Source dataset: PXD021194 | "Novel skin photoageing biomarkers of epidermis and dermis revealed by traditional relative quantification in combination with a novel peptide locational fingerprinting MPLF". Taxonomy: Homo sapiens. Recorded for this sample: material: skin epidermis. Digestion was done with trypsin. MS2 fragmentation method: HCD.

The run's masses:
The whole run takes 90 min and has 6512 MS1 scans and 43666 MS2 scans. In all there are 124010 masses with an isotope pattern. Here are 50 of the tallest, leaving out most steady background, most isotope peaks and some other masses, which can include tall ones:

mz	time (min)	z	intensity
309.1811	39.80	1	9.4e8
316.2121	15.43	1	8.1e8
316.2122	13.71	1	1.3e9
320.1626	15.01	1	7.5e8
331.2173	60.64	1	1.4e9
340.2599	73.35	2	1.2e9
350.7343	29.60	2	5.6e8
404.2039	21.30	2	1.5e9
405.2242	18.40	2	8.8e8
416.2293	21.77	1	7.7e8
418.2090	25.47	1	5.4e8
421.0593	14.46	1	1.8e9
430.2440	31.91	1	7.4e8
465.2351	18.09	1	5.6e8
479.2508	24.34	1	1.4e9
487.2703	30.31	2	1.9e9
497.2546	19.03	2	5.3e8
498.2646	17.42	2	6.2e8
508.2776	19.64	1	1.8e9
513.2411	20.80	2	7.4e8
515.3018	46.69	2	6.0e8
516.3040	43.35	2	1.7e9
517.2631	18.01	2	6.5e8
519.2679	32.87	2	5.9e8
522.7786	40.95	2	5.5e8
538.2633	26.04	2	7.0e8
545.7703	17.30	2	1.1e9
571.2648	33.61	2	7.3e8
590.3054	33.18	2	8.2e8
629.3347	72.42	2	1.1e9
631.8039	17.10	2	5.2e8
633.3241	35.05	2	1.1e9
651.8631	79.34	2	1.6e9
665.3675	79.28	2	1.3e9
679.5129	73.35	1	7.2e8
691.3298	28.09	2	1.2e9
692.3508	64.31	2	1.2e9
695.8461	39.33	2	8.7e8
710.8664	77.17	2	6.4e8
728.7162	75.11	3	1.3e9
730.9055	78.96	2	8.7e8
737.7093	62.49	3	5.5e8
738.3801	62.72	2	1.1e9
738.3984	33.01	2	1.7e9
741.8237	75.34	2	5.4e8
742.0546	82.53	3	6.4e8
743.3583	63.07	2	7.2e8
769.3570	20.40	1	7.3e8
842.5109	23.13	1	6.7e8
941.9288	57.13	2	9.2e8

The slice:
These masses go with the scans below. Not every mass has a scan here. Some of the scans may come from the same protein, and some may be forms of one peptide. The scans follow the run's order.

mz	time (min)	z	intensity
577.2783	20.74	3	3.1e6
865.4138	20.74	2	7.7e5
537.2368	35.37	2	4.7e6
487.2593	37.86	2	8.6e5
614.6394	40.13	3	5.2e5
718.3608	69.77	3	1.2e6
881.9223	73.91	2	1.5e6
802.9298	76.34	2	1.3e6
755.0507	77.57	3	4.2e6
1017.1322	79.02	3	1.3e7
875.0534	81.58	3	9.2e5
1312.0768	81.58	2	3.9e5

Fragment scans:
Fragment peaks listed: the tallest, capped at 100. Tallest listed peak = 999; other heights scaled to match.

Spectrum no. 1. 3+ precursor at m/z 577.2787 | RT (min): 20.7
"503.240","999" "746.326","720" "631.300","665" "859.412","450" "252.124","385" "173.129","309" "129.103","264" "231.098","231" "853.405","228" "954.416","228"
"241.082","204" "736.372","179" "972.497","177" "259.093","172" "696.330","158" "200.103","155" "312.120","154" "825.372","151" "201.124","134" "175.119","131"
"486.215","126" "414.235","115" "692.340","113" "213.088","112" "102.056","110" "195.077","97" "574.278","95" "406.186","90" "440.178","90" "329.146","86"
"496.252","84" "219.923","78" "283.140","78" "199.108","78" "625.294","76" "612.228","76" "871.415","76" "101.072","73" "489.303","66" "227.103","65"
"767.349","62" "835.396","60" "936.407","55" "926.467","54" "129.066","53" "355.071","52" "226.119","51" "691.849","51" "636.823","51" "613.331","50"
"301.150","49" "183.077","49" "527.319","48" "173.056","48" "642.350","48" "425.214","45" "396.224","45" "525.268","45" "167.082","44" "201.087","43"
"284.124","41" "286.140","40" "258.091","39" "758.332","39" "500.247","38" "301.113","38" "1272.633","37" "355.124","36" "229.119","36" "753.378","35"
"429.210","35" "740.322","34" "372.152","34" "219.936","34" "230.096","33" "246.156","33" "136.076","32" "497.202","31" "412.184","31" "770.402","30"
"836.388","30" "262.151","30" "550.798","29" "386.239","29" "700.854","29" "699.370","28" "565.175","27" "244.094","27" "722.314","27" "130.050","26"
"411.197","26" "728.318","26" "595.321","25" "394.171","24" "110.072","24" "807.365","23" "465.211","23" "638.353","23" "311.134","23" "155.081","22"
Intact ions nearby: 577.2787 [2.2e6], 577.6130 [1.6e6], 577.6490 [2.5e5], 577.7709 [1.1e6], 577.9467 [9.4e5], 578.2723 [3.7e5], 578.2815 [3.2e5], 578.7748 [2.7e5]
Proposed sequence: EEAQGDKIIDGAPC[Carbamidomethyl]AR
P(correct): 99%
Identified fragments: 175.119 is y1; 246.156 is y2; 406.186 is y3; 503.240 is y4; 252.124 is y4^2; 574.278 is y5; 631.300 is y6; 746.326 is y7; 859.412 is y8; 972.497 is y9; 550.798 is y10^2; 1272.633 is y12; 636.823 is y12^2; 700.854 is y13^2; 736.372 is y14^2; 259.093 is b2; 758.332 is b7; 871.415 is b8; 486.215 is y4-17; 728.318 is y7-18; 691.849 is y13-18^2; 692.340 is y13-17^2; 241.082 is b2-18; 312.120 is b3-18; 440.178 is b4-18; 497.202 is b5-18; 612.228 is b6-18; 740.322 is b7-18; 853.405 is b8-18; 102.056 is a1; 231.098 is a2; 129.066 is internal GA; 173.056 is internal GD; 183.077 is internal EA-18; 200.103 is internal AQ; 201.087 is internal EA; 201.124 is internal ID-28; 226.119 is internal GAP; 229.119 is internal ID; 230.096 is internal PC[Carbamidomethyl]-28; 244.094 is internal DGA; 258.091 is internal PC[Carbamidomethyl]; 286.140 is internal IDG; 301.113 is internal QGD; 301.150 is internal GDK; 311.134 is internal EAQ-18; 329.146 is internal EAQ; 372.152 is internal AQGD; 414.235 is internal GDKI; 429.210 is internal QGDK; 101.072 is Imm-Q

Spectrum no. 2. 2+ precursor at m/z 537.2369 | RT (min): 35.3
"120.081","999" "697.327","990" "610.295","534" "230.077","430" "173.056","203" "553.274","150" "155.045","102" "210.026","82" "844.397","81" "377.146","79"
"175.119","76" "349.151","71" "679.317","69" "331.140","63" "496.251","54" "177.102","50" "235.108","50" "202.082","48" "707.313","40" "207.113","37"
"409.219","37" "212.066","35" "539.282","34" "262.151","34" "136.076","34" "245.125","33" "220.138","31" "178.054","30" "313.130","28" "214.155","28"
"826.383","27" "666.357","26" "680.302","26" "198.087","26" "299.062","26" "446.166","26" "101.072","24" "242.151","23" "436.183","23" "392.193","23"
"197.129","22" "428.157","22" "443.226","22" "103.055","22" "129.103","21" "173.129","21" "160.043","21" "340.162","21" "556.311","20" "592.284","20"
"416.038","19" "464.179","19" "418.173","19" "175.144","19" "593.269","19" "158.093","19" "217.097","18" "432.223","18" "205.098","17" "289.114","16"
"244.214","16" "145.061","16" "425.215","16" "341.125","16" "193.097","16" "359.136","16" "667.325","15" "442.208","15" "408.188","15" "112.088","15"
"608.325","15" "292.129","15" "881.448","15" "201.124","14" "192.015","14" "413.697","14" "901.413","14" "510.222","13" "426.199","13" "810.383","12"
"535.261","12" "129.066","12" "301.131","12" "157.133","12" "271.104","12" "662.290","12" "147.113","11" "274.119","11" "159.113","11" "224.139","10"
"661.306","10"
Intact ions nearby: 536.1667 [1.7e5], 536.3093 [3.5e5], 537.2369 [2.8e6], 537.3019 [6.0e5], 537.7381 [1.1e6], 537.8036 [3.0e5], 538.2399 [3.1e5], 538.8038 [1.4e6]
Proposed sequence: NDFSNSAYR
P(correct): 75%
Identified fragments: 175.119 is y1; 409.219 is y3; 496.251 is y4; 610.295 is y5; 697.327 is y6; 844.397 is y7; 230.077 is b2; 377.146 is b3; 464.179 is b4; 158.093 is y1-17; 392.193 is y3-17; 592.284 is y5-18; 593.269 is y5-17; 679.317 is y6-18; 680.302 is y6-17; 340.162 is y6-18^2; 826.383 is y7-18; 413.697 is y7-18^2; 212.066 is b2-18; 359.136 is b3-18; 446.166 is b4-18; 202.082 is a2; 349.151 is a3; 436.183 is a4; 207.113 is internal FS-28; 217.097 is internal FS-18; 235.108 is internal FS; 271.104 is internal SNS-18; 289.114 is internal SNS; 112.088 is Imm-R-17; 120.081 is Imm-F; 136.076 is Imm-Y

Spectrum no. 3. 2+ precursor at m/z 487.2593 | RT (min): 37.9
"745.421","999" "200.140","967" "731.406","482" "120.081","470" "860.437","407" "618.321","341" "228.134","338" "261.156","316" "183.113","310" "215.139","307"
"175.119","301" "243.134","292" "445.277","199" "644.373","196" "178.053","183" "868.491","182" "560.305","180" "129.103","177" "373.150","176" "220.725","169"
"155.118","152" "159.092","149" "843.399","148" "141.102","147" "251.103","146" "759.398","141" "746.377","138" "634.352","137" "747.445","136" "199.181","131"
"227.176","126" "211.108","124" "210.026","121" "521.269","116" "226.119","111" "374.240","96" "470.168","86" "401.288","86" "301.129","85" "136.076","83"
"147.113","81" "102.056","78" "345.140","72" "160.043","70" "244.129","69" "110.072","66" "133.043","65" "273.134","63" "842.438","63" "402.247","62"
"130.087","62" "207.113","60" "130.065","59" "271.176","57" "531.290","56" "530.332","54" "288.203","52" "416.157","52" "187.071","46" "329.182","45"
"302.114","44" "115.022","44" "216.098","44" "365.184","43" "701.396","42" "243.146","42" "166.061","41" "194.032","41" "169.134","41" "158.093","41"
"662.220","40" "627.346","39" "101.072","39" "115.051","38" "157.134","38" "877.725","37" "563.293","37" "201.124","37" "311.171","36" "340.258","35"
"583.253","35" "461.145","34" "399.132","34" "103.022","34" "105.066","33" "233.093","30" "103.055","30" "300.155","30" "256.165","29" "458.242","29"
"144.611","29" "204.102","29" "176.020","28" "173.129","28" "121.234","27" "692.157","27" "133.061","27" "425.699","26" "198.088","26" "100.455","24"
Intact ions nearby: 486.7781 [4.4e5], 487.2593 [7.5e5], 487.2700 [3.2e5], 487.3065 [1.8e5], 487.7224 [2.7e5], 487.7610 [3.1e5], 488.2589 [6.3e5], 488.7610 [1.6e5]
Proposed sequence: INWDAINK
P(correct): 99%
Identified fragments: 147.113 is y1; 261.156 is y2; 374.240 is y3; 445.277 is y4; 560.305 is y5; 746.377 is y6; 228.134 is b2; 129.103 is y1-18; 130.087 is y1-17; 243.146 is y2-18; 244.129 is y2-17; 365.184 is y6-17^2; 843.399 is y7-17; 211.108 is b2-17; 583.253 is b5-17; 200.140 is a2; 300.155 is internal DAI; 373.150 is internal WDA; 416.157 is internal NWD; 159.092 is Imm-W

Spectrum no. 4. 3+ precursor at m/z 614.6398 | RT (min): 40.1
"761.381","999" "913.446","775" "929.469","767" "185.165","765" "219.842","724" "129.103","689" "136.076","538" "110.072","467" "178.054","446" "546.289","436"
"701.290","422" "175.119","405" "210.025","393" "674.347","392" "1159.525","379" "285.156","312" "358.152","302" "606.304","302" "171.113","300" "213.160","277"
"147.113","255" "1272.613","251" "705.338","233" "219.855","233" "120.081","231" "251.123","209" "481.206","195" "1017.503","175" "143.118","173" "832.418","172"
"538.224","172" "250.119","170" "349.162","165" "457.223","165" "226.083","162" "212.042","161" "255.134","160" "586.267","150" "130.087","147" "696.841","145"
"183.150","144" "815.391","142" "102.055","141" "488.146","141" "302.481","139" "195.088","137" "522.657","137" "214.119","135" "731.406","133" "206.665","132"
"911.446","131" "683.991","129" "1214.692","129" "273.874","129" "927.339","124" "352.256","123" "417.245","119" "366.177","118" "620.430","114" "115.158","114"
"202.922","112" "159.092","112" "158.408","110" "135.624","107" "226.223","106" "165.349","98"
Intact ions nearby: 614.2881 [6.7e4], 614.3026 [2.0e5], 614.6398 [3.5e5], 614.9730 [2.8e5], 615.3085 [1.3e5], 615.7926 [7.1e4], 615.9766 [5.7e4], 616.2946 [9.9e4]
Proposed sequence: IVYGHLDDPASQEIER
P(correct): 99%
Identified fragments: 175.119 is y1; 417.245 is y3; 546.289 is y4; 674.347 is y5; 761.381 is y6; 832.418 is y7; 929.469 is y8; 1159.525 is y10; 1272.613 is y11; 705.338 is y12^2; 815.391 is y14^2; 213.160 is b2; 913.446 is b8; 457.223 is b8^2; 185.165 is a2; 195.088 is internal GH; 358.152 is internal YGH; 366.177 is internal HLD; 481.206 is internal HLDD; 102.055 is Imm-E; 110.072 is Imm-H; 136.076 is Imm-Y

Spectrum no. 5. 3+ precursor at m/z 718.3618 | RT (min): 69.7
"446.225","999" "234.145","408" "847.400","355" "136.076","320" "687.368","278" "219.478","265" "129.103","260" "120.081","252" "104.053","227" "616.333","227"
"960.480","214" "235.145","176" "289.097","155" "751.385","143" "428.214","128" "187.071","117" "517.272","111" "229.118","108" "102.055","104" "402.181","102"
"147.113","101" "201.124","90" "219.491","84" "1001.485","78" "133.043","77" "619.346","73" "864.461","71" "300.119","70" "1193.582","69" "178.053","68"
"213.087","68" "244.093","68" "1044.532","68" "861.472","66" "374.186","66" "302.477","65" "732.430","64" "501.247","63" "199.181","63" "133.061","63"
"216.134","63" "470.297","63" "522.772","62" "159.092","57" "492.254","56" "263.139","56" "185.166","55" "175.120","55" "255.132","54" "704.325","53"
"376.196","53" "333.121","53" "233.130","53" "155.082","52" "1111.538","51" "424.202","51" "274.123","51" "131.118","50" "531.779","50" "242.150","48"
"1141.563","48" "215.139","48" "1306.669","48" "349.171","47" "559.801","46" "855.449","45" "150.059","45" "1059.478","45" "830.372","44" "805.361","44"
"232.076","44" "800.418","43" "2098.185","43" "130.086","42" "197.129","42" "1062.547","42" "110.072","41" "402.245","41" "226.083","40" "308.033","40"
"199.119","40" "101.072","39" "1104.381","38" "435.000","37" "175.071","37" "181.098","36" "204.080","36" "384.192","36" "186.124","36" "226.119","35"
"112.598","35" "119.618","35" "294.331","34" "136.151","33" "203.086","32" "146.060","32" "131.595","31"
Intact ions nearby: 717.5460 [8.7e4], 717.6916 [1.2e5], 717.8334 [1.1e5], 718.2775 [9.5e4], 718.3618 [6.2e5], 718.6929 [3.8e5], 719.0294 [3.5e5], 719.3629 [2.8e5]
Proposed sequence: VYKDLLENSMLC[Carbamidomethyl]AGIPDSK
P(correct): 99%
Identified fragments: 147.113 is y1; 234.145 is y2; 349.171 is y3; 446.225 is y4; 616.333 is y6; 687.368 is y7; 847.400 is y8; 424.202 is y8^2; 960.480 is y9; 263.139 is b2; 619.346 is b5; 732.430 is b6; 861.472 is b7; 1062.547 is b9; 531.779 is b9^2; 1193.582 is b10; 1306.669 is b11; 129.103 is y1-18; 130.086 is y1-17; 216.134 is y2-18; 428.214 is y4-18; 830.372 is y8-17; 1044.532 is b9-18; 522.772 is b9-18^2; 235.145 is a2; 201.124 is internal DL-28; 204.080 is internal C[Carbamidomethyl]A-28; 213.087 is internal PD; 226.083 is internal EN-18; 229.118 is internal DL; 232.076 is internal C[Carbamidomethyl]A; 242.150 is internal AGI; 244.093 is internal EN; 274.123 is internal LC[Carbamidomethyl]; 289.097 is internal C[Carbamidomethyl]AG; 300.119 is internal PDS; 333.121 is internal NSM; 402.181 is internal LC[Carbamidomethyl]AG; 470.297 is internal KDLL; 102.055 is Imm-E; 104.053 is Imm-M; 133.043 is Imm-C(cam); 136.076 is Imm-Y

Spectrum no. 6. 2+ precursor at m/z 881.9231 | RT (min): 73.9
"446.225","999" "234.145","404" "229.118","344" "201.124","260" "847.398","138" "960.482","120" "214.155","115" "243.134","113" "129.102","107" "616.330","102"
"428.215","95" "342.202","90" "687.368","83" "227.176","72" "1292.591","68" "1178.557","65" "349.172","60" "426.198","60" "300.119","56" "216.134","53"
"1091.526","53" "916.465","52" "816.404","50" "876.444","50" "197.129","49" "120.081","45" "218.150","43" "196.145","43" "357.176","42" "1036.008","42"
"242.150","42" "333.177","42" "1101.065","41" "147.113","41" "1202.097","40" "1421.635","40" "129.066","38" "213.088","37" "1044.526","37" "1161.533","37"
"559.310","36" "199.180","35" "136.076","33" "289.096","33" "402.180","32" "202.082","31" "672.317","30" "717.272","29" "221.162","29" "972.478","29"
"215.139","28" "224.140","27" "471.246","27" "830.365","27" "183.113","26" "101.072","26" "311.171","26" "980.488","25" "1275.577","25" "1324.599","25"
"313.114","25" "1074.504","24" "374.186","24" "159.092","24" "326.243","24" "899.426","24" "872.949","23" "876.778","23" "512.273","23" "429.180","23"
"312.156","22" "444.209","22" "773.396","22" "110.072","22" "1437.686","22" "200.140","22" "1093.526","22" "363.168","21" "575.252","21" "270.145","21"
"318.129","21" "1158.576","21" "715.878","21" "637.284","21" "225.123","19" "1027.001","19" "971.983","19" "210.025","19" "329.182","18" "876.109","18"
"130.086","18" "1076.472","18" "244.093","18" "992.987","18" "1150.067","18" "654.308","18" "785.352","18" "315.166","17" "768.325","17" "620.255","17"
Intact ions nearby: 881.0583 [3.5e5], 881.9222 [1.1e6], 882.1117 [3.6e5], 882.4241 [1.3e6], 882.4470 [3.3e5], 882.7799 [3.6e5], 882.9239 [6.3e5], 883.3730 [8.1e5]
Against scan 5, this peptide measures about 390.23 Da lighter. The peaks in common include that scan's y1, y2, y3, y4, y6, y7, y8 and y9. Moved by the same mass: scan 5's b5 to 229.118 (b2 here), b6 to 342.202 (b3 here), b7 to 471.246 (b4 here), b9 to 672.317 (b6 here).
Proposed sequence: DLLENSMLC[Carbamidomethyl]AGIPDSK
P(correct): 99%
Identified fragments: 147.113 is y1; 234.145 is y2; 349.172 is y3; 446.225 is y4; 559.310 is y5; 616.330 is y6; 687.368 is y7; 847.398 is y8; 960.482 is y9; 1091.526 is y10; 1178.557 is y11; 1292.591 is y12; 1421.635 is y13; 229.118 is b2; 342.202 is b3; 471.246 is b4; 672.317 is b6; 1076.472 is b9; 129.102 is y1-18; 130.086 is y1-17; 216.134 is y2-18; 428.215 is y4-18; 830.365 is y8-17; 1074.504 is y10-17; 1161.533 is y11-17; 1275.577 is y12-17; 654.308 is b6-18; 785.352 is b7-18; 899.426 is b8-17; 201.124 is a2; 101.072 is internal AG-28; 129.066 is internal AG; 199.180 is internal LL-28; 202.082 is internal NS; 213.088 is internal PD; 215.139 is internal LE-28; 225.123 is internal LE-18; 227.176 is internal LL; 242.150 is internal AGI; 243.134 is internal LE; 244.093 is internal EN; 289.096 is internal C[Carbamidomethyl]AG; 300.119 is internal PDS; 357.176 is internal LEN; 402.180 is internal LC[Carbamidomethyl]AG; 444.209 is internal LENS

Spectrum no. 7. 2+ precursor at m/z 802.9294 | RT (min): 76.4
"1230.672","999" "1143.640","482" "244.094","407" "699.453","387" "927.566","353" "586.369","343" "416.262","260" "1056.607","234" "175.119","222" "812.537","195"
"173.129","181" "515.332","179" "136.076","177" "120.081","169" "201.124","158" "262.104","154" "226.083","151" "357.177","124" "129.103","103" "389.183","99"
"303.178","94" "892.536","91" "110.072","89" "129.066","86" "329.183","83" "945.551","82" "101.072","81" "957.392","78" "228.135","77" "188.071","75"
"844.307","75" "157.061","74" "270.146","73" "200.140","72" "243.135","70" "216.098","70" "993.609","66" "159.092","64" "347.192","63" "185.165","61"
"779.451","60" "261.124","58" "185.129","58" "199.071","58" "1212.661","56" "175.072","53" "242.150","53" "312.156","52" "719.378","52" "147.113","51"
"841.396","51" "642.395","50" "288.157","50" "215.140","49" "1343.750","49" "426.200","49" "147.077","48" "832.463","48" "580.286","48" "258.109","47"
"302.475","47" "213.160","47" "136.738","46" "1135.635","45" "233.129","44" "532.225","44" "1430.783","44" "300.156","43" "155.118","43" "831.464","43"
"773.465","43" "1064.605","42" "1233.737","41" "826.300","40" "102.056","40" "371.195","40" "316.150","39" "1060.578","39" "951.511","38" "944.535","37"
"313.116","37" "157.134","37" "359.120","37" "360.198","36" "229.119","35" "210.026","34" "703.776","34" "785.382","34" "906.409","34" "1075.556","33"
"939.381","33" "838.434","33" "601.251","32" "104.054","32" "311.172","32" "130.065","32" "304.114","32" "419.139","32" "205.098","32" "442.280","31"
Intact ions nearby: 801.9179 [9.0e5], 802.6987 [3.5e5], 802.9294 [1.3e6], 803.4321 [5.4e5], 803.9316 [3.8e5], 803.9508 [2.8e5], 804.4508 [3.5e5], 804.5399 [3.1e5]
Proposed sequence: SSSISSEDILAVLQR
P(correct): 99%
Identified fragments: 175.119 is y1; 303.178 is y2; 416.262 is y3; 515.332 is y4; 586.369 is y5; 699.453 is y6; 812.537 is y7; 927.566 is y8; 1056.607 is y9; 1143.640 is y10; 1230.672 is y11; 1343.750 is y12; 1430.783 is y13; 175.072 is b2; 262.104 is b3; 906.409 is b9; 1212.661 is y11-18; 157.061 is b2-18; 244.094 is b3-18; 357.177 is b4-18; 147.077 is a2; 157.134 is internal LA-28; 173.129 is internal SI-28; 185.129 is internal LA; 185.165 is internal VL-28; 201.124 is internal SI; 213.160 is internal VL; 229.119 is internal DI; 242.150 is internal LQ; 270.146 is internal SSI-18; 288.157 is internal SSI; 304.114 is internal SSE; 419.139 is internal SSED; 101.072 is Imm-Q; 102.056 is Imm-E

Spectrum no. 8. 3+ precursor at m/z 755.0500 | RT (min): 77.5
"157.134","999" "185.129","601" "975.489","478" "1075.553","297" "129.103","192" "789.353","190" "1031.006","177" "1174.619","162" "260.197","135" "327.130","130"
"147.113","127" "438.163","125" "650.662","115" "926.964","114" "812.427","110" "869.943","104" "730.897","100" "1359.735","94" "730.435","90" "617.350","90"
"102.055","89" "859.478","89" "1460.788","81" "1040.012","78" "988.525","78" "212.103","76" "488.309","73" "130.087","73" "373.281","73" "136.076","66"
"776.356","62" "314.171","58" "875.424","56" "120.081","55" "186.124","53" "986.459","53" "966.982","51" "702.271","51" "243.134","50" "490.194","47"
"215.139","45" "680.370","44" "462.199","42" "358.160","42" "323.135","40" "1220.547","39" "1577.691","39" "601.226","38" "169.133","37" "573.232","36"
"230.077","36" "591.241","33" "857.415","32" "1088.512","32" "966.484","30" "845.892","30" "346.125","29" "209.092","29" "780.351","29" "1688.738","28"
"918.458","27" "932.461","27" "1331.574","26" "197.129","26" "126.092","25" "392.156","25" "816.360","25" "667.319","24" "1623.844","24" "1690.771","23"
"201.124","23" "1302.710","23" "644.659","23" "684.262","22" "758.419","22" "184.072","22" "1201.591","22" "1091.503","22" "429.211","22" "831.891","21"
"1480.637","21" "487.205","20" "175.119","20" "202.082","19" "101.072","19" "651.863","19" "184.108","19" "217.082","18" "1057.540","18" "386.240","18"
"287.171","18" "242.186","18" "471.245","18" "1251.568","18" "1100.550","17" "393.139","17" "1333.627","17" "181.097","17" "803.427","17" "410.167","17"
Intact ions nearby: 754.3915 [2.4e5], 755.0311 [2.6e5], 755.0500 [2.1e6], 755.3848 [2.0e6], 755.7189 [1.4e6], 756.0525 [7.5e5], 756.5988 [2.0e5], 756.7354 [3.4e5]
Proposed sequence: AIEPNDYTGKVSEEIEDIIK
P(correct): 99%
Identified fragments: 147.113 is y1; 260.197 is y2; 373.281 is y3; 488.309 is y4; 617.350 is y5; 730.435 is y6; 859.478 is y7; 988.525 is y8; 1075.553 is y9; 1174.619 is y10; 1302.710 is y11; 651.863 is y11^2; 1359.735 is y12; 680.370 is y12^2; 1460.788 is y13; 730.897 is y13^2; 1623.844 is y14; 812.427 is y14^2; 869.943 is y15^2; 926.964 is y16^2; 975.489 is y17^2; 650.662 is y17^3; 1040.012 is y18^2; 185.129 is b2; 314.171 is b3; 129.103 is y1-18; 130.087 is y1-17; 242.186 is y2-18; 1057.540 is y9-18; 803.427 is y14-18^2; 918.458 is y16-17^2; 966.484 is y17-18^2; 966.982 is y17-17^2; 1031.006 is y18-18^2; 157.134 is a2; 184.108 is internal PN-28; 186.124 is internal GK; 202.082 is internal ND-28; 212.103 is internal PN; 215.139 is internal IE-28; 217.082 is internal SE; 230.077 is internal ND; 243.134 is internal IE; 287.171 is internal TGK; 327.130 is internal PND; 346.125 is internal SEE; 358.160 is internal IED; 386.240 is internal TGKV; 393.139 is internal NDY; 471.245 is internal IEDI; 487.205 is internal EIED; 490.194 is internal PNDY; 591.241 is internal PNDYT; 102.055 is Imm-E; 136.076 is Imm-Y

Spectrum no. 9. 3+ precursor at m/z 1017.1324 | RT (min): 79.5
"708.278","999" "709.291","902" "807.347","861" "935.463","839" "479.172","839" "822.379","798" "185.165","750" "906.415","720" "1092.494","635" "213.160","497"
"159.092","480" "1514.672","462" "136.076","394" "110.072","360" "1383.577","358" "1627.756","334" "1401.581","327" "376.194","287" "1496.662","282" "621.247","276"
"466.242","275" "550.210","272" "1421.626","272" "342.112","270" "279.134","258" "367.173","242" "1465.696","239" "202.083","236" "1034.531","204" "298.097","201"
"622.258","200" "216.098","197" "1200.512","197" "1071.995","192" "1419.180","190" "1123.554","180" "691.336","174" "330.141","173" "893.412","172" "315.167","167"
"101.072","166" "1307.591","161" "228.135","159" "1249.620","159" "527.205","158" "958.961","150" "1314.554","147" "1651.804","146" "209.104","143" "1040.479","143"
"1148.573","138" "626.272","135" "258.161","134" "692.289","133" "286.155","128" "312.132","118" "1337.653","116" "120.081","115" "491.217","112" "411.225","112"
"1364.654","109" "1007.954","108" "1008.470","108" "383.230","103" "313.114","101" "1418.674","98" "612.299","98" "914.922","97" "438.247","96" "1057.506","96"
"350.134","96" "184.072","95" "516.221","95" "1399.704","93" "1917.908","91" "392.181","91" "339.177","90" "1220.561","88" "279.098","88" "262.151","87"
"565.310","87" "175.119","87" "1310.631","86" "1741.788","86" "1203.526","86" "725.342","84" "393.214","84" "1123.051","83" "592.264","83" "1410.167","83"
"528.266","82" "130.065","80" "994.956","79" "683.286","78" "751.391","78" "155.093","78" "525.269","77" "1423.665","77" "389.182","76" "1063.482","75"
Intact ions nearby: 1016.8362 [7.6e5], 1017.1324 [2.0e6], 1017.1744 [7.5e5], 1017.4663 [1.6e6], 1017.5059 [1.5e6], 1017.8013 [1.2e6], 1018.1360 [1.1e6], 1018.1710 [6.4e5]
Proposed sequence: no peptide assigned

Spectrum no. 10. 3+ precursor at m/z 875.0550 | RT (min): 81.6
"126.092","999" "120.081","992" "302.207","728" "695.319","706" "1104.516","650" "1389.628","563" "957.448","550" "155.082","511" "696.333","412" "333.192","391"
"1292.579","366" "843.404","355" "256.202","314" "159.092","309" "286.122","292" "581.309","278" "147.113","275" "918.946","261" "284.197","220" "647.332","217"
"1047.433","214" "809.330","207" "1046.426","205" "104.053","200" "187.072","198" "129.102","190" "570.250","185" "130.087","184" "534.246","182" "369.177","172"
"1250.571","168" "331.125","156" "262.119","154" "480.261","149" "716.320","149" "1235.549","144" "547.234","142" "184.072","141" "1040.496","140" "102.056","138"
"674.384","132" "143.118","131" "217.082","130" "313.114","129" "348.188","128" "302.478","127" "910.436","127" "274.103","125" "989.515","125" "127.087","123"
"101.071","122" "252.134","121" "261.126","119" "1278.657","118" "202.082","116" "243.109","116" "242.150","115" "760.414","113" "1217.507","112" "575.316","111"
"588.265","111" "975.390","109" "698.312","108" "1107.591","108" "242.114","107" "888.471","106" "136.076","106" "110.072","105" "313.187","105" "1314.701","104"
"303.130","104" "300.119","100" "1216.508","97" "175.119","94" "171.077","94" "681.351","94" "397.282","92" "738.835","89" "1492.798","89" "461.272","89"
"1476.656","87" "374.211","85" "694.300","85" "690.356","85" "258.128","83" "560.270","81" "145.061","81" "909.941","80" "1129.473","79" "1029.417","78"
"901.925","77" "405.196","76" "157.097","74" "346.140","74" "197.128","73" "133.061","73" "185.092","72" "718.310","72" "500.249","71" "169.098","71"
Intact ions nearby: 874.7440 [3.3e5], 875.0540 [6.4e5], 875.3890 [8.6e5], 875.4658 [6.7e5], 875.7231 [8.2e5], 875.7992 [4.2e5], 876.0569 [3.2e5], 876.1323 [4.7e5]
Proposed sequence: GSGESGIQNSETSPGMFNFDTFWK
P(correct): 99%
Identified fragments: 147.113 is y1; 333.192 is y2; 480.261 is y3; 581.309 is y4; 696.333 is y5; 843.404 is y6; 957.448 is y7; 1104.516 is y8; 1235.549 is y9; 1292.579 is y10; 1389.628 is y11; 695.319 is y11^2; 1476.656 is y12; 738.835 is y12^2; 145.061 is b2; 202.082 is b3; 331.125 is b4; 588.265 is b7; 716.320 is b8; 129.102 is y1-18; 130.087 is y1-17; 184.072 is b3-18; 313.114 is b4-18; 570.250 is b7-18; 698.312 is b8-18; 1029.417 is b11-17; 1129.473 is b12-18; 1216.508 is b13-18; 303.130 is a4; 560.270 is a7; 127.087 is internal PG-28; 155.082 is internal PG; 157.097 is internal SP-28; 185.092 is internal SP; 187.072 is internal GE; 217.082 is internal ES; 242.114 is internal SPG; 242.150 is internal IQ; 243.109 is internal QN; 262.119 is internal FN; 274.103 is internal SGE; 286.122 is internal PGM; 547.234 is internal PGMFN; 694.300 is internal PGMFNF; 101.071 is Imm-Q; 102.056 is Imm-E; 104.053 is Imm-M; 120.081 is Imm-F; 159.092 is Imm-W; 1217.507 is b13-18 M+1

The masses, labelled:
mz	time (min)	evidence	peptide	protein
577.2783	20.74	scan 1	EEAQGDKIIDGAPC[Carbamidomethyl]AR	KLK7
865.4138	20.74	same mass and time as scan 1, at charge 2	EEAQGDKIIDGAPC[Carbamidomethyl]AR	KLK7
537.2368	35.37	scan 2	NDFSNSAYR (uncertain)	-
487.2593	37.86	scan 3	INWDAINK	DMKN
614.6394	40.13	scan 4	IVYGHLDDPASQEIER	ACO2
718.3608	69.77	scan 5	VYKDLLENSMLC[Carbamidomethyl]AGIPDSK	KLK7
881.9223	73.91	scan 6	DLLENSMLC[Carbamidomethyl]AGIPDSK	KLK7
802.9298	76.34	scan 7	SSSISSEDILAVLQR	COL17A1
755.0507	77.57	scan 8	AIEPNDYTGKVSEEIEDIIK	GGCT
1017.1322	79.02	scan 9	unassigned	-
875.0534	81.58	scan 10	GSGESGIQNSETSPGMFNFDTFWK	DMKN
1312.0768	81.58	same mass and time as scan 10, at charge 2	GSGESGIQNSETSPGMFNFDTFWK	DMKN

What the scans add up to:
- Scans 1, 5 and 6: 3 peptides of Kallikrein-7 (KLK7, P49862). These scans cover residues 23-38 and 179-197 of its 253 residues.
- Scans 3 and 10: 2 peptides of Dermokine (DMKN, Q6E0U4). These scans cover residues 339-362 and 371-378 of its 476 residues.